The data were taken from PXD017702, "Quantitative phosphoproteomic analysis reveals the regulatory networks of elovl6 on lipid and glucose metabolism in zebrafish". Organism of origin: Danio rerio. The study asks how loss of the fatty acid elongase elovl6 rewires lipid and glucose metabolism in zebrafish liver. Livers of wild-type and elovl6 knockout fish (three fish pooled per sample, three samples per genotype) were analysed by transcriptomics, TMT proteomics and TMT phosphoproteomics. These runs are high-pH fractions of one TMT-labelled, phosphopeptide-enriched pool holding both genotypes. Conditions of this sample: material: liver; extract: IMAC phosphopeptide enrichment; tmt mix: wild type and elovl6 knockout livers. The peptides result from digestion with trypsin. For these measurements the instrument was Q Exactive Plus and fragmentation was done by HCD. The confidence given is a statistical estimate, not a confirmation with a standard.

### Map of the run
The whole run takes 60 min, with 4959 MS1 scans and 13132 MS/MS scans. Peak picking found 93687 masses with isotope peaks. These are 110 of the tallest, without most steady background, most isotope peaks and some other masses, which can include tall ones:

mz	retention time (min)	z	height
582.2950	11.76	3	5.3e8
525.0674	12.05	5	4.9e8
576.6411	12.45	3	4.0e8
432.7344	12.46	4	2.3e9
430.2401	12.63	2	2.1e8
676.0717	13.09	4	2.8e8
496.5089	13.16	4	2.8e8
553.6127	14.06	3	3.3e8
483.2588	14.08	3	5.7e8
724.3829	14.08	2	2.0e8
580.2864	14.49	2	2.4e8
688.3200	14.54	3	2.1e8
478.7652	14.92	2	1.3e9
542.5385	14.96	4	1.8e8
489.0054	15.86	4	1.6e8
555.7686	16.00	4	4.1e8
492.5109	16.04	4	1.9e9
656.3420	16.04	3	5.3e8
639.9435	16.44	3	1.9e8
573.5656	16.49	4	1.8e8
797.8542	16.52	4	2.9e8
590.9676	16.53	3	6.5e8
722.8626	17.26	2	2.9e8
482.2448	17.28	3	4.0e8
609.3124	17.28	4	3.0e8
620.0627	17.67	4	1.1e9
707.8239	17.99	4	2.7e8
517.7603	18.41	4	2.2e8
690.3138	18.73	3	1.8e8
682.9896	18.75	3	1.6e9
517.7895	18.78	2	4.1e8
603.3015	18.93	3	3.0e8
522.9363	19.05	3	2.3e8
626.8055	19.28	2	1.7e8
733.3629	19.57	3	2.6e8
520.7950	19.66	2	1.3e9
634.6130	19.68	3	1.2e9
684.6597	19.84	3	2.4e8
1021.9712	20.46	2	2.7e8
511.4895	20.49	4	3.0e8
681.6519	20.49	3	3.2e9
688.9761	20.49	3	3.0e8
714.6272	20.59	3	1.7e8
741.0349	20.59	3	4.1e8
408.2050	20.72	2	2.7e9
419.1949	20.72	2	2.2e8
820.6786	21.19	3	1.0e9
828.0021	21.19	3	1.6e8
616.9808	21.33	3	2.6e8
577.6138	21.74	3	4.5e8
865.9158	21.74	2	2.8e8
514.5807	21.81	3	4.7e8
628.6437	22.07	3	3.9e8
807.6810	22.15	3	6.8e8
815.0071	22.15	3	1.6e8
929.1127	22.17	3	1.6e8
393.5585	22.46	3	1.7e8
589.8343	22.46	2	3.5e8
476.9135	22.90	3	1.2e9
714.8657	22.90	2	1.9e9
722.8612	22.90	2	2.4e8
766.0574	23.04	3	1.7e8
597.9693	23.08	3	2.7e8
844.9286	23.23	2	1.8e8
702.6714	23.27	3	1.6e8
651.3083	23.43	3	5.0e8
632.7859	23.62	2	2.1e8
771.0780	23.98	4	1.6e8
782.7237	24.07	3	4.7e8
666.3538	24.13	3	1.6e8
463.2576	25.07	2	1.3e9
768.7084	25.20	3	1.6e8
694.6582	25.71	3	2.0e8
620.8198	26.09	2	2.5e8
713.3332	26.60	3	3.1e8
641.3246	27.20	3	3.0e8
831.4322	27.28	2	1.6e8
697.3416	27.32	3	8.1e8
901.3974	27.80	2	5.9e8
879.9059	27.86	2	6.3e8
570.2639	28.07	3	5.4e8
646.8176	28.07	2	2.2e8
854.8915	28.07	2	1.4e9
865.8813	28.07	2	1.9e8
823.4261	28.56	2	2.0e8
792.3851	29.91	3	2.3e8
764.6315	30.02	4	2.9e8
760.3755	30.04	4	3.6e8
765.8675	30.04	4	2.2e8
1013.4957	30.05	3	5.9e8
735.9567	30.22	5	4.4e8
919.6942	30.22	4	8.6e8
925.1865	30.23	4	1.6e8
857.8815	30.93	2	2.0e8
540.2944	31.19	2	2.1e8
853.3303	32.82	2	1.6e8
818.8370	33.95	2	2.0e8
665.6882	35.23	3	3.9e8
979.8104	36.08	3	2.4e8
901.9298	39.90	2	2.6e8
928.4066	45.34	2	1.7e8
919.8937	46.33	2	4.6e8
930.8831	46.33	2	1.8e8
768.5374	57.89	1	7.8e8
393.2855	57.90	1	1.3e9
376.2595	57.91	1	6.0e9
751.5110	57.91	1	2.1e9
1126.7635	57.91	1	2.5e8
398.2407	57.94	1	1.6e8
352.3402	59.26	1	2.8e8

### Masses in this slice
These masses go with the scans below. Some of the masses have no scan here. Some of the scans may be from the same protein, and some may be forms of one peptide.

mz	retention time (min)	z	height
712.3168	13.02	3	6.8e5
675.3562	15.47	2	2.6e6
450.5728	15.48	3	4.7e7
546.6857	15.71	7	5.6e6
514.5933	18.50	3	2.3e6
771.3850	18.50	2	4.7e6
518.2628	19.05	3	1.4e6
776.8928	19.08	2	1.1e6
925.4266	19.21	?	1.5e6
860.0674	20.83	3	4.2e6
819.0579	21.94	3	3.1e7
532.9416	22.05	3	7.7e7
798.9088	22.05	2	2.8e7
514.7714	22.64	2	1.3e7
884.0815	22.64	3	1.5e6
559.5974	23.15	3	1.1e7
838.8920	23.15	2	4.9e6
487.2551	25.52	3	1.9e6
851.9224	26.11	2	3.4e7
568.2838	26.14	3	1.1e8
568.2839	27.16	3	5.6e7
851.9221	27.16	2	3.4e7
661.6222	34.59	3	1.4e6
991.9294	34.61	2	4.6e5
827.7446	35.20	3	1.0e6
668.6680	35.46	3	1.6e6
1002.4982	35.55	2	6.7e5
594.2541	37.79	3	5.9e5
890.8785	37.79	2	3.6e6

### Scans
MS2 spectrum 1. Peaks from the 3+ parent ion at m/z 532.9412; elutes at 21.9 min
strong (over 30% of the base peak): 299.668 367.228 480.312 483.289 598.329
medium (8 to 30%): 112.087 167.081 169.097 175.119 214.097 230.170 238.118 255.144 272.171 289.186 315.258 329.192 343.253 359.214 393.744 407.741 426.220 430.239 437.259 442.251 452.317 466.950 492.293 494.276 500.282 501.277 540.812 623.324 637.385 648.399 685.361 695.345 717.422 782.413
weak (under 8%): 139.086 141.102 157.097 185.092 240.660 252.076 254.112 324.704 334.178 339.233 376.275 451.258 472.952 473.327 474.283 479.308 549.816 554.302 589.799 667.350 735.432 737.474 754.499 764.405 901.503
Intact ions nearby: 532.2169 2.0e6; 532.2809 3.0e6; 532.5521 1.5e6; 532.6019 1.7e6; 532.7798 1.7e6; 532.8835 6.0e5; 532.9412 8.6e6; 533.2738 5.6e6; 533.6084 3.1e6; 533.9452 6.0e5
Leading candidate: [+229.1629]-HLPAS[+79.9663]PSPAGTPR 0.98
Source protein: La-related protein 1 isoform X1 (larp1, A0A8M9P457)
Annotation:
- 175.119: y1
- 272.171: y2
- 430.239: y4
- 501.277: y5
- 598.329: y6
- 299.668: y6 2+
- 685.361: y7
- 782.413: y8
- 367.228: b1
- 480.312: b2
- 240.660: b2 2+
- 289.186: b3 2+
- 648.399: b4
- 324.704: b4 2+
- 255.144: y2-NH3
- 667.350: y7-H2O
- 334.178: y7-H2O 2+
- 764.405: y8-H2O
- 426.220: y9-H3PO4 2+
- 717.422: b5-H3PO4
- 359.214: b5-H3PO4 2+
- 407.741: b6-H3PO4 2+
- 901.503: b7-H3PO4
- 451.258: b7-H3PO4 2+
- 339.233: a1
- 452.317: a2
- 500.282: prec-H3PO4 3+
- 141.102: internal PA-CO
- 157.097: internal PS-CO
- 167.081: internal PS-H2O
- 169.097: internal PA
- 185.092: internal PS
- 112.087: Imm-R-NH3
- 230.170: tag ion

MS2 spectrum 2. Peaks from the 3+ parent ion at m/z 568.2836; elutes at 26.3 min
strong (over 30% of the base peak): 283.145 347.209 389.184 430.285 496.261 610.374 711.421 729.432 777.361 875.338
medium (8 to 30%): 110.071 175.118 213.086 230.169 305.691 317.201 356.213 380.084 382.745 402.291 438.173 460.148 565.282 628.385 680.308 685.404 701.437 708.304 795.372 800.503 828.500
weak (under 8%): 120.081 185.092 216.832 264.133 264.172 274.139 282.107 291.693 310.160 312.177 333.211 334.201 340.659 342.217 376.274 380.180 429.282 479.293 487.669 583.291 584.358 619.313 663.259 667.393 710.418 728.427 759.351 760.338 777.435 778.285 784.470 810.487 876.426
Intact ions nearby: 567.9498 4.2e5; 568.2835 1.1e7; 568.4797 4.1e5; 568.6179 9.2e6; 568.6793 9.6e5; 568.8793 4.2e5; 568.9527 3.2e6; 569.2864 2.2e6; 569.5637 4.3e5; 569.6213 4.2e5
Leading candidate: [+229.1629]-SLPTTVPDS[+79.9663]PSHR 0.99
Source protein: La-related protein 1 isoform X1 (larp1, A0A8M9P457)
Annotation:
- 175.118: y1
- 312.177: y2
- 496.261: y4
- 663.259: y5
- 778.285: y6
- 875.338: y7
- 438.173: y7 2+
- 317.201: b1
- 430.285: b2
- 628.385: b4
- 729.432: b5
- 828.500: b6
- 565.282: y5-H3PO4
- 283.145: y5-H3PO4 2+
- 680.308: y6-H3PO4
- 340.659: y6-H3PO4 2+
- 777.361: y7-H3PO4
- 389.184: y7-H3PO4 2+
- 876.426: y8-H3PO4
- 610.374: b4-H2O
- 711.421: b5-H2O
- 810.487: b6-H2O
- 402.291: a2
- 701.437: a5
- 800.503: a6
- 185.092: internal PS
- 213.086: internal PD
- 380.084: internal PDS[+79.9663]
- 110.071: Imm-H
- 230.169: tag ion

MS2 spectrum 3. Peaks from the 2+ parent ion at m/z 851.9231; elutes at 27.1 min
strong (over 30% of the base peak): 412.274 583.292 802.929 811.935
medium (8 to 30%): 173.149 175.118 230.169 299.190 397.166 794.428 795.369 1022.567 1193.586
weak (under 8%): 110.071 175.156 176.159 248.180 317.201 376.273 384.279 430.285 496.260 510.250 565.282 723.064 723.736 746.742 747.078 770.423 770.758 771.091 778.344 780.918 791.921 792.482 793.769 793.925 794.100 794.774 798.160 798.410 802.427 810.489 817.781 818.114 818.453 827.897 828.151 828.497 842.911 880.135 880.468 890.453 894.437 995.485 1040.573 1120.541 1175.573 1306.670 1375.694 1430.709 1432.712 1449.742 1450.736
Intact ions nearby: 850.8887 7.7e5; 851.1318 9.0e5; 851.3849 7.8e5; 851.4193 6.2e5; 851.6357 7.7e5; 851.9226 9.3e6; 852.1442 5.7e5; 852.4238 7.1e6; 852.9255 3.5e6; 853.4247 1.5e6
Leading candidate: [+229.1629]-S[+79.9663]LPTTVPDSPSHR 0.99
Source protein: La-related protein 1 isoform X1 (larp1, A0A8M9P457)
Annotation:
- 175.118: y1
- 496.260: y4
- 583.292: y5
- 795.369: y7
- 894.437: y8
- 995.485: y9
- 1193.586: y11
- 1306.670: y12
- 397.166: b1
- 510.250: b2
- 1120.541: b8
- 565.282: y5-H2O
- 778.344: y7-NH3
- 1175.573: y11-H2O
- 412.274: b2-H3PO4
- 810.489: b6-H3PO4
- 890.453: b6-H2O
- 1022.567: b8-H3PO4
- 802.929: prec-H3PO4 2+
- 842.911: prec-H2O 2+
- 110.071: Imm-H
- 230.169: tag ion

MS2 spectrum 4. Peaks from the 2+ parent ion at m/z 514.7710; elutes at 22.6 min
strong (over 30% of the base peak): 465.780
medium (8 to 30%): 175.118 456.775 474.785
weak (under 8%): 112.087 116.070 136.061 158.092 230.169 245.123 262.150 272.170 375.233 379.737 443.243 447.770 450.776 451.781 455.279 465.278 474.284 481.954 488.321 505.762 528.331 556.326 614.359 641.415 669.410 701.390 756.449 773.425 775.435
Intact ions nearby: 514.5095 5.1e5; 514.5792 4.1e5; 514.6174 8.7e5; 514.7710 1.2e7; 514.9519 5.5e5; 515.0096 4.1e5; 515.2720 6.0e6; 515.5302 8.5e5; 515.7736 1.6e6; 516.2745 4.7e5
Leading candidate: [+229.1629]-SGS[+79.9663]ILSR 0.65; [+229.1629]-S[+79.9663]GSILSR 0.30
Positional isomers that this scan does not fully resolve.
Source protein: ABI gene family member 3 (abi3a, A0A8M2BBC3)
Annotation under the best match:
- 175.118: y1
- 262.150: y2
- 375.233: y3
- 488.321: y4
- 158.092: y1-NH3
- 245.123: y2-NH3
- 614.359: y6-H3PO4
- 443.243: b3-H3PO4
- 556.326: b4-H3PO4
- 669.410: b5-H3PO4
- 756.449: b6-H3PO4
- 465.780: prec-H3PO4 2+
- 505.762: prec-H2O 2+
- 112.087: Imm-R-NH3
- 230.169: tag ion

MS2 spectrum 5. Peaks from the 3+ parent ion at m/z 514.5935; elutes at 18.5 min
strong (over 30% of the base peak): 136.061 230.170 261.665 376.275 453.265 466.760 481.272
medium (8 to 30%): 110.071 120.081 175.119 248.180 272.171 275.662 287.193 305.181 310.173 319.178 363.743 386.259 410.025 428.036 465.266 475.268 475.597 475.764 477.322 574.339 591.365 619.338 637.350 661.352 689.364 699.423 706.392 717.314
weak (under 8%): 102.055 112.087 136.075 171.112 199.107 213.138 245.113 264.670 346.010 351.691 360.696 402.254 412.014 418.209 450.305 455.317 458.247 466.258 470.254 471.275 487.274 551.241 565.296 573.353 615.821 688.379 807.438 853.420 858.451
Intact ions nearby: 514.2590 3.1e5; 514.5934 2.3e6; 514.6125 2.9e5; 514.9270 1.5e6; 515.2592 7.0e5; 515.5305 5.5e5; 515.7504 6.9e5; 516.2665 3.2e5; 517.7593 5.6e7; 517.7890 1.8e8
Leading candidate: [+229.1629]-GPS[+79.9663]PSTDNTK[+229.1629] 0.98
Source protein: Protein kinase C-binding protein 1,-like (prkcbp1l, F1QYK7)
Annotation:
- 376.275: y1
- 477.322: y2
- 591.365: y3
- 706.392: y4
- 807.438: y5
- 287.193: b1
- 551.241: b3
- 573.353: y3-H2O
- 574.339: y3-NH3
- 688.379: y4-H2O
- 689.364: y4-NH3
- 453.265: b3-H3PO4
- 637.350: b5-H3PO4
- 717.314: b5-H2O
- 853.420: b7-H3PO4
- 230.170: tag ion

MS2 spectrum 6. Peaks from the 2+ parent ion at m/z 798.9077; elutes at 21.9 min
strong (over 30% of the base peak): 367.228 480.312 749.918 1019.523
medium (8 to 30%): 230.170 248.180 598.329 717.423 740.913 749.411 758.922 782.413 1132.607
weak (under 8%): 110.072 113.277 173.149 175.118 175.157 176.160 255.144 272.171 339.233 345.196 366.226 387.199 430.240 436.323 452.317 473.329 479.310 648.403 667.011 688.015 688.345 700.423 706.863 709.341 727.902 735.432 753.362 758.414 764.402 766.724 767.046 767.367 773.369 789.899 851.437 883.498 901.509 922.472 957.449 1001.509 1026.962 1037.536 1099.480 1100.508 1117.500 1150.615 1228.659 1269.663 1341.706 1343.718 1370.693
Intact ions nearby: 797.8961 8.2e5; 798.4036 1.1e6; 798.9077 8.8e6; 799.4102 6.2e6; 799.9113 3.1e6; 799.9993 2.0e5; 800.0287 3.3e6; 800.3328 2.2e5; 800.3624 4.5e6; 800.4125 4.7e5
The same neutral mass as scan 1, in a different charge state and at about the same time. The peaks in common include that scan's b1, b2, b4, y1, y2, y4, y6 and y8.
Leading candidate: [+229.1629]-HLPAS[+79.9663]PSPAGTPR 0.85; [+229.1629]-HLPASPS[+79.9663]PAGTPR 0.15
Positional isomers that this scan does not fully resolve.
Source protein: La-related protein 1 isoform X1 (larp1, A0A8M9P457)
Annotation under the best match:
- 175.118: y1
- 272.171: y2
- 430.240: y4
- 598.329: y6
- 782.413: y8
- 1117.500: y11
- 367.228: b1
- 480.312: b2
- 648.403: b4
- 255.144: y2-NH3
- 764.402: y8-H2O
- 851.437: y9-H3PO4
- 922.472: y10-H3PO4
- 1019.523: y11-H3PO4
- 1099.480: y11-H2O
- 1132.607: y12-H3PO4
- 717.423: b5-H3PO4
- 901.509: b7-H3PO4
- 339.233: a1
- 452.317: a2
- 749.918: prec-H3PO4 2+
- 789.899: prec-H2O 2+
- 110.072: Imm-H
- 230.170: tag ion

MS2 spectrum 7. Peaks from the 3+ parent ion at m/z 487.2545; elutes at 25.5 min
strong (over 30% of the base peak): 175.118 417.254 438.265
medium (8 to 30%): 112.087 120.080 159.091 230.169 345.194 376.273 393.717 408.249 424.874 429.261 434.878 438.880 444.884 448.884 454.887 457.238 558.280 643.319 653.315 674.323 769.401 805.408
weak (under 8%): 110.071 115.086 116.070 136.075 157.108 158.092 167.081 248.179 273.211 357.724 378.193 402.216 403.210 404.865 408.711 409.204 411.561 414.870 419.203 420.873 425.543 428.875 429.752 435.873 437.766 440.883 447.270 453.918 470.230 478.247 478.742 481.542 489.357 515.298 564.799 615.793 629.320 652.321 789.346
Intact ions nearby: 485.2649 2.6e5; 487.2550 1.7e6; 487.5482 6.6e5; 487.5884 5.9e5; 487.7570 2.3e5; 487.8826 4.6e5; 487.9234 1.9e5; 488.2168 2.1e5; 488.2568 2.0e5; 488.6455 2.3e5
Leading candidate: [+229.1629]-N[+0.9840]GLRDWPSER 0.99
Source protein: La-related protein 1 isoform X1 (larp1, A0A8M9P457)
Annotation:
- 175.118: y1
- 674.323: y5
- 789.346: y6
- 558.280: y9 2+
- 345.194: b1
- 402.216: b2
- 515.298: b3
- 393.717: b5 2+
- 643.319: b9 2+
- 157.108: y1-H2O
- 158.092: y1-NH3
- 470.230: y4-H2O
- 769.401: b5-NH3
- 478.247: b6-NH3 2+
- 112.087: Imm-R-NH3
- 159.091: Imm-W
- 230.169: tag ion

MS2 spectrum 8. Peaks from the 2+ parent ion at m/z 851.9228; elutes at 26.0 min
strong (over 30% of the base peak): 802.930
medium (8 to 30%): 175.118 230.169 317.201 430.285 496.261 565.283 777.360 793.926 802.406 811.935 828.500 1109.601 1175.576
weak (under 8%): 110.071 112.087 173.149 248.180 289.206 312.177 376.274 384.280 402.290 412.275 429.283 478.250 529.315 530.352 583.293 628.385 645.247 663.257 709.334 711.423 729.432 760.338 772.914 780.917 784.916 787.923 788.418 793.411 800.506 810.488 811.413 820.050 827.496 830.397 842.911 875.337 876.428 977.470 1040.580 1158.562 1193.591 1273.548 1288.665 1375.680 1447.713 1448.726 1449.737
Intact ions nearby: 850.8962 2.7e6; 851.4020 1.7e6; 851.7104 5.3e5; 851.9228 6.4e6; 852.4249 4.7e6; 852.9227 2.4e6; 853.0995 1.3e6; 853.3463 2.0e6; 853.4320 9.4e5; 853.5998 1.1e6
The same neutral mass as scan 2, at another charge and at about the same time. The peaks in common include that scan's b4, b5, b6, y1, y2, y4, y5 and y7.
Leading candidate: [+229.1629]-SLPTTVPDS[+79.9663]PSHR 0.98
Source protein: La-related protein 1 isoform X1 (larp1, A0A8M9P457)
Annotation:
- 175.118: y1
- 312.177: y2
- 496.261: y4
- 663.257: y5
- 875.337: y7
- 1273.548: y11
- 317.201: b1
- 430.285: b2
- 628.385: b4
- 729.432: b5
- 828.500: b6
- 1040.580: b8
- 478.250: y4-H2O
- 565.283: y5-H3PO4
- 645.247: y5-H2O
- 777.360: y7-H3PO4
- 876.428: y8-H3PO4
- 977.470: y9-H3PO4
- 1175.576: y11-H3PO4
- 1288.665: y12-H3PO4
- 412.275: b2-H2O
- 711.423: b5-H2O
- 810.488: b6-H2O
- 1109.601: b9-H3PO4
- 289.206: a1
- 402.290: a2
- 800.506: a6
- 802.930: prec-H3PO4 2+
- 842.911: prec-H2O 2+
- 110.071: Imm-H
- 112.087: Imm-R-NH3
- 230.169: tag ion

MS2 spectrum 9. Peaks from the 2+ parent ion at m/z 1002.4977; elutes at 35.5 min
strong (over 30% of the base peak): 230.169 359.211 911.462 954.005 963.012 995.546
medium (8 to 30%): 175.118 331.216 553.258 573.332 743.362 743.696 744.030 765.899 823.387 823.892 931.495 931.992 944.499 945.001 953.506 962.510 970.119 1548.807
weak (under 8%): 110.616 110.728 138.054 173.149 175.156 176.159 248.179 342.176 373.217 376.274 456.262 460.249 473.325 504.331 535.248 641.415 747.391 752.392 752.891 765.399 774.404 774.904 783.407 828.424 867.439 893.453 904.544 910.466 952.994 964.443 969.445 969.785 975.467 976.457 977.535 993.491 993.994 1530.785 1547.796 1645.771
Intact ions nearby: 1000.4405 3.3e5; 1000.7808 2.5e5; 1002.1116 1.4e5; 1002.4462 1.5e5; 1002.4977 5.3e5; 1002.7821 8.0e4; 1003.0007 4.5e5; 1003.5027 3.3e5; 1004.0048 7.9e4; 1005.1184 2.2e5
Leading candidate: [+229.1629]-EPPSSTT[+79.9663]PPIDITPSR 0.95
Source protein: Vasculin-like protein 1 (gpbp1l1, A0AC58JVC1)
Annotation:
- 175.118: y1
- 460.249: y4
- 573.332: y5
- 995.546: y9
- 823.387: y15 2+
- 359.211: b1
- 456.262: b2
- 828.424: b6
- 1645.771: b13
- 342.176: y3-NH3
- 977.535: y9-H2O
- 774.404: y15-H3PO4 2+
- 911.462: b7-H3PO4
- 1547.796: b13-H3PO4
- 331.216: a1
- 953.506: prec-H3PO4 2+
- 993.491: prec-H2O 2+
- 230.169: tag ion
- 774.904: y15-H3PO4 2+ iso1
- 823.892: y15 2+ iso1
- 954.005: prec-H3PO4 2+ iso1
- 993.994: prec-H2O 2+ iso1
- 1548.807: b13-H3PO4 iso1

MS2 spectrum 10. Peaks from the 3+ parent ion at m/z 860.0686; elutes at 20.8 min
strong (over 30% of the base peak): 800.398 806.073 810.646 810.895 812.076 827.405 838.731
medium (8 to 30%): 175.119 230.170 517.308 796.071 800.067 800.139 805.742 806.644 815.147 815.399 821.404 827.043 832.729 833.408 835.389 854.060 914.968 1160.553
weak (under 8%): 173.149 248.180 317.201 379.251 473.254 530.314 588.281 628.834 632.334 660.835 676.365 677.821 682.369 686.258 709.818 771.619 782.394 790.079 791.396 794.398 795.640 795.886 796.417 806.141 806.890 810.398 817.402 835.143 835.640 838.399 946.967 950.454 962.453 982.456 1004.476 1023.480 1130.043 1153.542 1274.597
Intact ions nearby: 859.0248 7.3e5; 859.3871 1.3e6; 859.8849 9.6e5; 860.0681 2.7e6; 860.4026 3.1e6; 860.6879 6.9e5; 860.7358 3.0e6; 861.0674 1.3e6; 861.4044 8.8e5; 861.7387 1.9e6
Leading candidate: [+229.1629]-SSS[+79.9663]DNM[+15.9949]K[+229.1629]NPTSNEDLTQR 0.50; [+229.1629]-SS[+79.9663]SDNM[+15.9949]K[+229.1629]NPTSNEDLTQR 0.45
Positional isomers that this scan does not fully resolve.
Source protein: Rab11 family-interacting protein 2 (rab11fip2, A0A0R4ID81)
Annotation under the best match:
- 175.119: y1
- 517.308: y4
- 632.334: y5
- 962.453: y8
- 1160.553: y10
- 1274.597: y11
- 946.967: y14 2+
- 1004.476: y15 2+
- 317.201: b1
- 686.258: b4
- 709.818: b8 2+
- 914.968: y14-CH4SO 2+
- 473.254: b3-H3PO4
- 588.281: b4-H3PO4
- 660.835: b8-H3PO4 2+
- 982.456: b14-H3PO4 2+
- 1153.542: b17-H3PO4 2+
- 827.405: prec-H3PO4 3+
- 838.731: prec-CH4SO 3+
- 854.060: prec-H2O 3+
- 230.170: tag ion

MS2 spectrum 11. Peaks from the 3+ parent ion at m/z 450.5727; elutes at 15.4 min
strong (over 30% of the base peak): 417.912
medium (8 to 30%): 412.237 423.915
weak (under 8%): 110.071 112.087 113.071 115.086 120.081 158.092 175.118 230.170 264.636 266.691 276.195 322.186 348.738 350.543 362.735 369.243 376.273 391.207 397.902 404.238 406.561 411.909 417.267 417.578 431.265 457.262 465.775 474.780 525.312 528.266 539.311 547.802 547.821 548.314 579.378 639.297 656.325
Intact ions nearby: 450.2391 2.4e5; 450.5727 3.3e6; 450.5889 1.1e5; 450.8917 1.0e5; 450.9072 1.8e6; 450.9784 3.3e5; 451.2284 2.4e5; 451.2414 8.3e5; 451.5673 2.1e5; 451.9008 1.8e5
Leading candidate: [+229.1629]-RPIQHS[+79.9663]FR 0.99
Source protein: Inter-alpha-trypsin inhibitor heavy chain H3b isoform X1 (itih3b.1, A0AC58GR26)
Annotation:
- 175.118: y1
- 322.186: y2
- 362.735: b4 2+
- 431.265: b5 2+
- 158.092: y1-NH3
- 391.207: y3-H3PO4
- 528.266: y4-H3PO4
- 264.636: y4-H3PO4 2+
- 656.325: y5-H3PO4
- 579.378: b3-NH3
- 465.775: b6-H3PO4 2+
- 539.311: b7-H3PO4 2+
- 417.912: prec-H3PO4 3+
- 110.071: Imm-H
- 112.087: Imm-R-NH3
- 120.081: Imm-F
- 230.170: tag ion

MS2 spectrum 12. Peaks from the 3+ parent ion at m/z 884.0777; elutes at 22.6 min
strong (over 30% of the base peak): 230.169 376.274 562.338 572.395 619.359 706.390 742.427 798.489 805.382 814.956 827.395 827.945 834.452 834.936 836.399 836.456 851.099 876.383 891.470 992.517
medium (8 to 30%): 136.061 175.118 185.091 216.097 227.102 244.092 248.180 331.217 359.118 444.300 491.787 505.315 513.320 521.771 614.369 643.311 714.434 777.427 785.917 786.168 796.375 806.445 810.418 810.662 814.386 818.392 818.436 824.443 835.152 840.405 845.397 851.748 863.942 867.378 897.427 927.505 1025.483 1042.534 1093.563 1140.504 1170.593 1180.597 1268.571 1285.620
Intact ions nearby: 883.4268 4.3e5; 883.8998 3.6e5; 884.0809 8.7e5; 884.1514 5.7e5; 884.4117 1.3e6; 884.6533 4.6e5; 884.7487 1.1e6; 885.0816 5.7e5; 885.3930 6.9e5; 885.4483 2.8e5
Leading candidate: [+229.1629]-TLS[+79.9663]TQGQDQDSSTTGGASGGEK[+229.1629] 0.90; [+229.1629]-TLST[+79.9663]QGQDQDSSTTGGASGGEK[+229.1629] 0.05
Positional isomers that this scan does not fully resolve.
Source protein: Protein kinase C-binding protein 1,-like (prkcbp1l, F1QYK7)
Annotation under the best match:
- 376.274: y1
- 505.315: y2
- 562.338: y3
- 619.359: y4
- 706.390: y5
- 777.427: y6
- 834.452: y7
- 891.470: y8
- 992.517: y9
- 1093.563: y10
- 1180.597: y11
- 331.217: b1
- 444.300: b2
- 840.405: b5
- 897.427: b6
- 1025.483: b7
- 1140.504: b8
- 1268.571: b9
- 513.320: b3-H3PO4
- 614.369: b4-H3PO4
- 742.427: b5-H3PO4
- 927.505: b7-H3PO4
- 1042.534: b8-H3PO4
- 1170.593: b9-H3PO4
- 1285.620: b10-H3PO4
- 216.097: internal TGG
- 244.092: internal QD
- 359.118: internal DQD
- 230.169: tag ion

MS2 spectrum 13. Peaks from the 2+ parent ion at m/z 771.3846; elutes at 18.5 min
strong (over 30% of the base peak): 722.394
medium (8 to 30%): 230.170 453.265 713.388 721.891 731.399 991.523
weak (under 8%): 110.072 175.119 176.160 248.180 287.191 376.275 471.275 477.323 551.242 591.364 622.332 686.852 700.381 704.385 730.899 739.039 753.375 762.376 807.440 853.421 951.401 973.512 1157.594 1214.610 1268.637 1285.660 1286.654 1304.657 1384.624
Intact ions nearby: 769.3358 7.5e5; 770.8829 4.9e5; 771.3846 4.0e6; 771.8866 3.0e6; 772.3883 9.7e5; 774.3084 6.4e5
The same neutral mass as scan 5, at another charge and at about the same time. Shared peaks include scan 5's b1, b3, y1, y2, y3 and y5.
Leading candidate: [+229.1629]-GPS[+79.9663]PSTDNTK[+229.1629] 0.99
Source protein: Protein kinase C-binding protein 1,-like (prkcbp1l, F1QYK7)
Annotation:
- 376.275: y1
- 477.323: y2
- 591.364: y3
- 807.440: y5
- 991.523: y7
- 287.191: b1
- 551.242: b3
- 951.401: b7
- 973.512: y7-H2O
- 1157.594: y9-H3PO4
- 453.265: b3-H3PO4
- 853.421: b7-H3PO4
- 722.394: prec-H3PO4 2+
- 762.376: prec-H2O 2+
- 230.170: tag ion

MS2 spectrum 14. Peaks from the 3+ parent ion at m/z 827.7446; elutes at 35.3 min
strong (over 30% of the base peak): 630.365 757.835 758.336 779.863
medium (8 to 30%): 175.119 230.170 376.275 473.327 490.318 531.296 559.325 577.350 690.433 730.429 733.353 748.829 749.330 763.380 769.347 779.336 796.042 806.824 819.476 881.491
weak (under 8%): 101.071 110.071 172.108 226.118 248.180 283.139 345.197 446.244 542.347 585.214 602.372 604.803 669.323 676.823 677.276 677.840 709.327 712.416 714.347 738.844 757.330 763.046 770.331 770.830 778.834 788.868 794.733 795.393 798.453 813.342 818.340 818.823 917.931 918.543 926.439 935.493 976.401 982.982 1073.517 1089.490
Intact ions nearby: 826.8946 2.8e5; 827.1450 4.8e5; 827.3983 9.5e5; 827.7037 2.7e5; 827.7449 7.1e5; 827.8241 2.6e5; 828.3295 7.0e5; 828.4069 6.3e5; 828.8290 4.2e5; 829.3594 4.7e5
Leading candidate: [+229.1629]-SEIAPAT[+79.9663]PDDEQVEISNK[+229.1629] 0.99
Source protein: Macrophage-capping protein (scinlb, A5PMZ3)
Annotation:
- 376.275: y1
- 490.318: y2
- 577.350: y3
- 690.433: y4
- 819.476: y5
- 918.543: y6
- 926.439: y14 2+
- 446.244: b2
- 559.325: b3
- 630.365: b4
- 798.453: b6
- 881.491: b7-H3PO4
- 602.372: a4
- 585.214: internal PDDEQ
- 101.071: Imm-Q
- 230.170: tag ion

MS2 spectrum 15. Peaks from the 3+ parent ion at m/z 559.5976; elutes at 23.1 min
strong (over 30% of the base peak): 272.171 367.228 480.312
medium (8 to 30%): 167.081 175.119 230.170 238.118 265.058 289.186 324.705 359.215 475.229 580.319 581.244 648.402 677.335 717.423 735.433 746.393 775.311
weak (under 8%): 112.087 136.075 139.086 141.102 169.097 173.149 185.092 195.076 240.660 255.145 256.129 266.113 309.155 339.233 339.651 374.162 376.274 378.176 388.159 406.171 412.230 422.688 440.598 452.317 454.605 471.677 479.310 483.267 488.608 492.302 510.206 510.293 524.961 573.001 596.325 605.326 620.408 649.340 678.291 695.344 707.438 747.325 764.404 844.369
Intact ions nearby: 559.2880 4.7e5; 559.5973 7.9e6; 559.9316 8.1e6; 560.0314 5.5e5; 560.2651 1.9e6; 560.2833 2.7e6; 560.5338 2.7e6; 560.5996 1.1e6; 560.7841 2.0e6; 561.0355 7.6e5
Against scan 1, this peptide measures about 79.97 Da heavier. Shared peaks include scan 1's b1, b2, b2 2+, b3 2+, b4, b4 2+, y1 and y2. Moved by the same mass, divided by the ion's charge: that scan's y4 to 510.206, y5 to 581.244, y6 to 678.291, y6 2+ to 339.651.
Leading candidate: [+229.1629]-HLPASPS[+79.9663]PAGT[+79.9663]PR 0.98
Source protein: La-related protein 1 isoform X1 (larp1, A0A8M9P457)
Annotation:
- 175.119: y1
- 272.171: y2
- 510.206: y4
- 581.244: y5
- 678.291: y6
- 339.651: y6 2+
- 471.677: y8 2+
- 367.228: b1
- 480.312: b2
- 240.660: b2 2+
- 289.186: b3 2+
- 648.402: b4
- 324.705: b4 2+
- 735.433: b5
- 255.145: y2-NH3
- 412.230: y4-H3PO4
- 483.267: y5-H3PO4
- 580.319: y6-H3PO4
- 374.162: y7-H3PO4 2+
- 844.369: y8-H3PO4
- 422.688: y8-H3PO4 2+
- 717.423: b5-H2O
- 359.215: b5-H2O 2+
- 339.233: a1
- 452.317: a2
- 620.408: a4
- 707.438: a5
- 141.102: internal PA-CO
- 167.081: internal SP-H2O
- 169.097: internal PA
- 185.092: internal SP
- 238.118: internal PAS-H2O
- 256.129: internal PAS
- 265.058: internal PS[+79.9663]
- 112.087: Imm-R-NH3
- 230.170: tag ion

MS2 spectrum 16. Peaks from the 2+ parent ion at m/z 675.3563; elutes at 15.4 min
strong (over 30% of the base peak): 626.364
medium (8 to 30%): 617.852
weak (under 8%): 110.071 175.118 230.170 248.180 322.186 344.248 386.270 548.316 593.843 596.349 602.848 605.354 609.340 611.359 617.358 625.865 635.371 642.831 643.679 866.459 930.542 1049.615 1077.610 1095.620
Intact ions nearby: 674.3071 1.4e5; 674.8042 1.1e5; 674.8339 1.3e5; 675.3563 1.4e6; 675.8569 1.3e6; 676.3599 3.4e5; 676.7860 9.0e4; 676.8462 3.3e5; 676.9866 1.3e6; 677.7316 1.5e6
Leading candidate: [+229.1629]-RPIQHS[+79.9663]FR 0.90
Source protein: Inter-alpha-trypsin inhibitor heavy chain H3b isoform X1 (itih3b.1, A0AC58GR26)
Annotation:
- 175.118: y1
- 322.186: y2
- 386.270: b1
- 866.459: y7-H3PO4
- 930.542: b6-H3PO4
- 1077.610: b7-H3PO4
- 626.364: prec-H3PO4 2+
- 110.071: Imm-H
- 230.170: tag ion

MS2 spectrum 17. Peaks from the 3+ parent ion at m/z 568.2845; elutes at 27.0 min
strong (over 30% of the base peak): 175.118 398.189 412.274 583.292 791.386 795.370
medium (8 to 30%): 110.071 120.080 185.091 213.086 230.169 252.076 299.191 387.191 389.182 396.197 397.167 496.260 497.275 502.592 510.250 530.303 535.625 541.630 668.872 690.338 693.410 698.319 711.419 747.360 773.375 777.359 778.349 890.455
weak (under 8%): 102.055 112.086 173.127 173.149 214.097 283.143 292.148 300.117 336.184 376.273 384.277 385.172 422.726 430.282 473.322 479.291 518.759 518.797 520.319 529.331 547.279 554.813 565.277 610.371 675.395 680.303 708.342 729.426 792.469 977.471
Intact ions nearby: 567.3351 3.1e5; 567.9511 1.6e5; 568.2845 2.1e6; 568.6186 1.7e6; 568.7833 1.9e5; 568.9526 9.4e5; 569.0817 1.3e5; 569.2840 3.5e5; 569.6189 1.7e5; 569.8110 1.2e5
Same neutral mass as scan 3, at another charge and at about the same time. The peaks in common include that scan's b1, b2, y1, y4, y5 and y7.
Leading candidate: [+229.1629]-S[+79.9663]LPTTVPDSPSHR 0.99
Source protein: La-related protein 1 isoform X1 (larp1, A0A8M9P457)
Annotation:
- 175.118: y1
- 496.260: y4
- 583.292: y5
- 292.148: y5 2+
- 698.319: y6
- 795.370: y7
- 398.189: y7 2+
- 397.167: b1
- 510.250: b2
- 708.342: b4
- 565.277: y5-H2O
- 283.143: y5-H2O 2+
- 680.303: y6-H2O
- 777.359: y7-H2O
- 778.349: y7-NH3
- 389.182: y7-H2O 2+
- 977.471: y9-H2O
- 412.274: b2-H3PO4
- 610.371: b4-H3PO4
- 690.338: b4-H2O
- 711.419: b5-H3PO4
- 791.386: b5-H2O
- 890.455: b6-H2O
- 535.625: prec-H3PO4 3+
- 185.091: internal SP
- 213.086: internal PD
- 300.117: internal PDS
- 110.071: Imm-H
- 112.086: Imm-R-NH3
- 230.169: tag ion

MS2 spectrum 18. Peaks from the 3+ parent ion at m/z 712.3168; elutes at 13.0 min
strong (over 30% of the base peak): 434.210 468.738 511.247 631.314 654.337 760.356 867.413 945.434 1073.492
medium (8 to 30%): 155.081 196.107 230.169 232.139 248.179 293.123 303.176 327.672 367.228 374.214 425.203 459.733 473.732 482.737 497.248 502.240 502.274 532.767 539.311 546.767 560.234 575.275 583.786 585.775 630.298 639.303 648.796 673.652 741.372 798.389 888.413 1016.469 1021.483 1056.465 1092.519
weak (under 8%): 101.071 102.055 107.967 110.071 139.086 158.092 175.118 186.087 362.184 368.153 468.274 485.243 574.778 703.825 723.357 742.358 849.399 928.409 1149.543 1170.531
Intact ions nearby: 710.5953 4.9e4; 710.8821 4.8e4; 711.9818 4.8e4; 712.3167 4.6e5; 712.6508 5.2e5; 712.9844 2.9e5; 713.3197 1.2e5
Leading candidate: [+229.1629]-HTADSGS[+79.9663]PGAGQEEQAAGR 0.99
Source protein: La-related protein 1 isoform X1 (larp1, A0A8M9P457)
Annotation:
- 175.118: y1
- 232.139: y2
- 303.176: y3
- 374.214: y4
- 502.274: y5
- 631.314: y6
- 760.356: y7
- 888.413: y8
- 945.434: y9
- 1016.469: y10
- 1073.492: y11
- 585.775: y12 2+
- 367.228: b1
- 468.274: b2
- 539.311: b3
- 654.337: b4
- 327.672: b4 2+
- 741.372: b5
- 798.389: b6
- 560.234: b9 2+
- 158.092: y1-NH3
- 485.243: y5-NH3
- 928.409: y9-NH3
- 1056.465: y11-NH3
- 648.796: y14-H3PO4 2+
- 723.357: b5-H2O
- 362.184: b5-H2O 2+
- 867.413: b7-H3PO4
- 434.210: b7-H3PO4 2+
- 482.737: b8-H3PO4 2+
- 1021.483: b9-H3PO4
- 511.247: b9-H3PO4 2+
- 1092.519: b10-H3PO4
- 546.767: b10-H3PO4 2+
- 1149.543: b11-H3PO4
- 575.275: b11-H3PO4 2+
- 639.303: b12-H3PO4 2+
- 703.825: b13-H3PO4 2+
- 155.081: internal PG
- 186.087: internal GQ
- 101.071: Imm-Q
- 102.055: Imm-E
- 110.071: Imm-H
- 230.169: tag ion

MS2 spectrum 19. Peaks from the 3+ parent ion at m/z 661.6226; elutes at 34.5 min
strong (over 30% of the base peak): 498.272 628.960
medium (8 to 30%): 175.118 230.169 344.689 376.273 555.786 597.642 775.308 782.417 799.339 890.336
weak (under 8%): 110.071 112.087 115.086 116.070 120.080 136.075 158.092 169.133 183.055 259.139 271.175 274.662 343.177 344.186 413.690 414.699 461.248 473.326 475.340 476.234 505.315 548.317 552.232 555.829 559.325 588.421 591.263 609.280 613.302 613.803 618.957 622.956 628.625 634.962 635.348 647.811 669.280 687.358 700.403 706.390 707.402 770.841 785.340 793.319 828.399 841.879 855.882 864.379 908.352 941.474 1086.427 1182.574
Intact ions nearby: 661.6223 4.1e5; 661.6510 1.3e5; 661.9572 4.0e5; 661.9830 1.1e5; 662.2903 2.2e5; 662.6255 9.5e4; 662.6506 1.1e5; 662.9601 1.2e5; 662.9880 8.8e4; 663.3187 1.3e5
Leading candidate: [+229.1629]-DMDS[+79.9663]DDGRFSPYLR 0.99
Source protein: Active breakpoint cluster region-related protein isoform 1 (abr, A0AB13AA35)
Annotation:
- 175.118: y1
- 548.317: y4
- 274.662: y4 2+
- 635.348: y5
- 782.417: y6
- 498.272: y8 2+
- 555.786: y9 2+
- 613.302: y10 2+
- 476.234: b2
- 591.263: b3
- 158.092: y1-NH3
- 271.175: y2-NH3
- 461.248: y7-NH3 2+
- 647.811: y11-H3PO4 2+
- 770.841: y13-H3PO4 2+
- 775.308: b5-H3PO4
- 890.336: b6-H3PO4
- 552.232: b8-H3PO4 2+
- 669.280: b10-H3PO4 2+
- 799.339: b12-H3PO4 2+
- 855.882: b13-H3PO4 2+
- 628.960: prec-H3PO4 3+
- 112.087: Imm-R-NH3
- 120.080: Imm-F
- 136.075: Imm-Y
- 230.169: tag ion
- 613.803: y10 2+ iso1

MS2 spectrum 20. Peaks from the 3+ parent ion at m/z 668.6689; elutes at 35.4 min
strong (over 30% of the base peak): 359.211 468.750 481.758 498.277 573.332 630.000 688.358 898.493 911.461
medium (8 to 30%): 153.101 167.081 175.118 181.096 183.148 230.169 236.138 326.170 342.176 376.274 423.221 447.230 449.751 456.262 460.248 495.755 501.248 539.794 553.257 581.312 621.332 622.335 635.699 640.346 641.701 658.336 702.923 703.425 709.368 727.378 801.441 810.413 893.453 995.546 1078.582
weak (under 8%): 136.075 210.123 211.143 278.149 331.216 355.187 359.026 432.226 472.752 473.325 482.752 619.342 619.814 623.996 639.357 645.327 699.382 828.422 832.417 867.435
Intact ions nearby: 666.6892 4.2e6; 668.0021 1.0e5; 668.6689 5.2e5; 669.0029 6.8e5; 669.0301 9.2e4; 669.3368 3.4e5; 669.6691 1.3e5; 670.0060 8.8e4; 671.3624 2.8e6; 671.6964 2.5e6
Same neutral mass as scan 9, in a different charge state and at about the same time. The peaks in common include scan 9's b1, b2, b6, y1, y4, y5 and y9.
Leading candidate: [+229.1629]-EPPSSTT[+79.9663]PPIDITPSR 0.98
Source protein: Vasculin-like protein 1 (gpbp1l1, A0AC58JVC1)
Annotation:
- 175.118: y1
- 460.248: y4
- 573.332: y5
- 688.358: y6
- 801.441: y7
- 898.493: y8
- 449.751: y8 2+
- 995.546: y9
- 498.277: y9 2+
- 359.211: b1
- 456.262: b2
- 640.346: b4
- 727.378: b5
- 828.422: b6
- 342.176: y3-NH3
- 1078.582: y10-H3PO4
- 539.794: y10-H3PO4 2+
- 622.335: b4-H2O
- 709.368: b5-H2O
- 810.413: b6-H2O
- 911.461: b7-H3PO4
- 331.216: a1
- 699.382: a5
- 183.148: internal PI-CO
- 211.143: internal PI
- 326.170: internal PID
- 423.221: internal PPID
- 230.169: tag ion

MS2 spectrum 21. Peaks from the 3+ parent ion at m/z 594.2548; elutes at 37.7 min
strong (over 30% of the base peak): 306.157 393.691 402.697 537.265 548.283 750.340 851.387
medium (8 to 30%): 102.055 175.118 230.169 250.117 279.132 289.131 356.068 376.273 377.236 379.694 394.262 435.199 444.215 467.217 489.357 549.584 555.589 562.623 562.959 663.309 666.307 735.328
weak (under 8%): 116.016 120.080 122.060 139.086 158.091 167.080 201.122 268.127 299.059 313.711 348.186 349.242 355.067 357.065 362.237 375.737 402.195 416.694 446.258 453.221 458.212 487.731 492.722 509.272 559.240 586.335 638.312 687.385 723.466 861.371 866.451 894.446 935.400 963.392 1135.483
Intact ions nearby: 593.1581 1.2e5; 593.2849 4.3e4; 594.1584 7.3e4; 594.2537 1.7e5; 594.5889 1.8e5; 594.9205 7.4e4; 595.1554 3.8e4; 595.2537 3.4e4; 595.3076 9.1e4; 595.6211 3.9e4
Leading candidate: [+229.1629]-FC[+57.0215]ES[+79.9663]PTSDLEMR 0.99
Source protein: Zinc finger protein 609b isoform X1 (znf609b, A0AB32TZM6)
Annotation:
- 175.118: y1
- 306.157: y2
- 435.199: y3
- 548.283: y4
- 663.309: y5
- 750.340: y6
- 851.387: y7
- 377.236: b1
- 537.265: b2
- 666.307: b3
- 158.091: y1-NH3
- 289.131: y2-NH3
- 735.328: b4-H3PO4
- 1135.483: b8-H3PO4
- 349.242: a1
- 509.272: a2
- 638.312: a3
- 102.055: Imm-E
- 120.080: Imm-F
- 230.169: tag ion

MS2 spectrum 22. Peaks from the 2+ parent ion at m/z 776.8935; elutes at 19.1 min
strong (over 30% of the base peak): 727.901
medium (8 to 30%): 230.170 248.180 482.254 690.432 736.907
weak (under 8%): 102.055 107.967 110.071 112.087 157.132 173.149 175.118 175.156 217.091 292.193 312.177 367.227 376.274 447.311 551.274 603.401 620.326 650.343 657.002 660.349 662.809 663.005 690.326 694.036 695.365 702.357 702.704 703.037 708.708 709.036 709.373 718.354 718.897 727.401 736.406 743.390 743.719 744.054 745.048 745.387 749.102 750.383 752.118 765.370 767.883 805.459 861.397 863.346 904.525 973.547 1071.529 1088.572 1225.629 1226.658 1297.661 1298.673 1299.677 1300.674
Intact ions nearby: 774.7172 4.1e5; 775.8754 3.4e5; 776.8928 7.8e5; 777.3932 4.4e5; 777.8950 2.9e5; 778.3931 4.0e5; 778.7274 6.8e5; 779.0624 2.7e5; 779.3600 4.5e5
Leading candidate: [+229.1629]-HDS[+79.9663]VDSGVAK[+229.1629] 0.99
Source protein: Vasculin-like protein 1 (gpbp1l1, A0AC58JVC1)
Annotation:
- 376.274: y1
- 447.311: y2
- 603.401: y4
- 690.432: y5
- 805.459: y6
- 904.525: y7
- 1071.529: y8
- 367.227: b1
- 482.254: b2
- 863.346: b5
- 973.547: y8-H3PO4
- 1088.572: y9-H3PO4
- 551.274: b3-H3PO4
- 650.343: b4-H3PO4
- 765.370: b5-H3PO4
- 727.901: prec-H3PO4 2+
- 767.883: prec-H2O 2+
- 110.071: Imm-H
- 230.170: tag ion

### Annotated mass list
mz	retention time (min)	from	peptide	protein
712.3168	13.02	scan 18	[+229.1629]-HTADSGS[+79.9663]PGAGQEEQAAGR	larp1
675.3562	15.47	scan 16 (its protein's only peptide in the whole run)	[+229.1629]-RPIQHS[+79.9663]FR	itih3b.1 (rests on one peptide)
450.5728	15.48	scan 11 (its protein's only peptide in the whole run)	[+229.1629]-RPIQHS[+79.9663]FR	itih3b.1 (rests on one peptide)
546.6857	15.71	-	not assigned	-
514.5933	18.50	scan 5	[+229.1629]-GPS[+79.9663]PSTDNTK[+229.1629]	prkcbp1l
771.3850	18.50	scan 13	[+229.1629]-GPS[+79.9663]PSTDNTK[+229.1629]	prkcbp1l
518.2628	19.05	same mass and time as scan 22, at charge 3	[+229.1629]-HDS[+79.9663]VDSGVAK[+229.1629]	gpbp1l1
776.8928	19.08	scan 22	[+229.1629]-HDS[+79.9663]VDSGVAK[+229.1629]	gpbp1l1
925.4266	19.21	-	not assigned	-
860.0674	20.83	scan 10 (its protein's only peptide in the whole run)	[+229.1629]-SSS[+79.9663]DNM[+15.9949]K[+229.1629]NPTSNEDLTQR (site uncertain)	rab11fip2 (rests on one peptide)
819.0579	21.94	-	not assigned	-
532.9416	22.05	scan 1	[+229.1629]-HLPAS[+79.9663]PSPAGTPR	larp1
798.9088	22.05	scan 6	[+229.1629]-HLPAS[+79.9663]PSPAGTPR (site uncertain)	larp1
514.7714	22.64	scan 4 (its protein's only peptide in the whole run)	[+229.1629]-SGS[+79.9663]ILSR (site uncertain)	abi3a (rests on one peptide)
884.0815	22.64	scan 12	[+229.1629]-TLS[+79.9663]TQGQDQDSSTTGGASGGEK[+229.1629] (site uncertain)	prkcbp1l
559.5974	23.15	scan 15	[+229.1629]-HLPASPS[+79.9663]PAGT[+79.9663]PR	larp1
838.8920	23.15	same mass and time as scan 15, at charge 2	[+229.1629]-HLPASPS[+79.9663]PAGT[+79.9663]PR	larp1
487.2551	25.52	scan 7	[+229.1629]-N[+0.9840]GLRDWPSER	larp1
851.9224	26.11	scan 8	[+229.1629]-SLPTTVPDS[+79.9663]PSHR	larp1
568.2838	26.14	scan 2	[+229.1629]-SLPTTVPDS[+79.9663]PSHR	larp1
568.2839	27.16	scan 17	[+229.1629]-S[+79.9663]LPTTVPDSPSHR	larp1
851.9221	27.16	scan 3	[+229.1629]-S[+79.9663]LPTTVPDSPSHR	larp1
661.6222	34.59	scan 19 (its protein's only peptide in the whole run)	[+229.1629]-DMDS[+79.9663]DDGRFSPYLR	abr (rests on one peptide)
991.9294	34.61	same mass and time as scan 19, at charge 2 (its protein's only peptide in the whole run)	[+229.1629]-DMDS[+79.9663]DDGRFSPYLR	abr (rests on one peptide)
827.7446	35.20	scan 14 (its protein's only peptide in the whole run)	[+229.1629]-SEIAPAT[+79.9663]PDDEQVEISNK[+229.1629]	scinlb (rests on one peptide)
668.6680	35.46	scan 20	[+229.1629]-EPPSSTT[+79.9663]PPIDITPSR	gpbp1l1
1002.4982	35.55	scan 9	[+229.1629]-EPPSSTT[+79.9663]PPIDITPSR	gpbp1l1
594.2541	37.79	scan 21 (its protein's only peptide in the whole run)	[+229.1629]-FC[+57.0215]ES[+79.9663]PTSDLEMR	znf609b (rests on one peptide)
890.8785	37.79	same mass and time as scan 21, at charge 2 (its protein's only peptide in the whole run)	[+229.1629]-FC[+57.0215]ES[+79.9663]PTSDLEMR	znf609b (rests on one peptide)

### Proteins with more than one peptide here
- Scans 1, 2, 3, 6, 7, 8, 15, 17 and 18: 4 peptides of La-related protein 1 isoform X1 (larp1, A0A8M9P457). These scans cover residues 33-51, 211-220, 417-429 and 670-682 of its 993 residues.
- Scans 5, 12 and 13: 2 peptides of Protein kinase C-binding protein 1,-like (prkcbp1l, F1QYK7). These scans cover residues 636-657 and 1114-1123 of its 1131 residues.
- Scans 9, 20 and 22: 2 peptides of Vasculin-like protein 1 (gpbp1l1, A0AC58JVC1). These scans cover residues 75-84 and 307-322 of its 483 residues.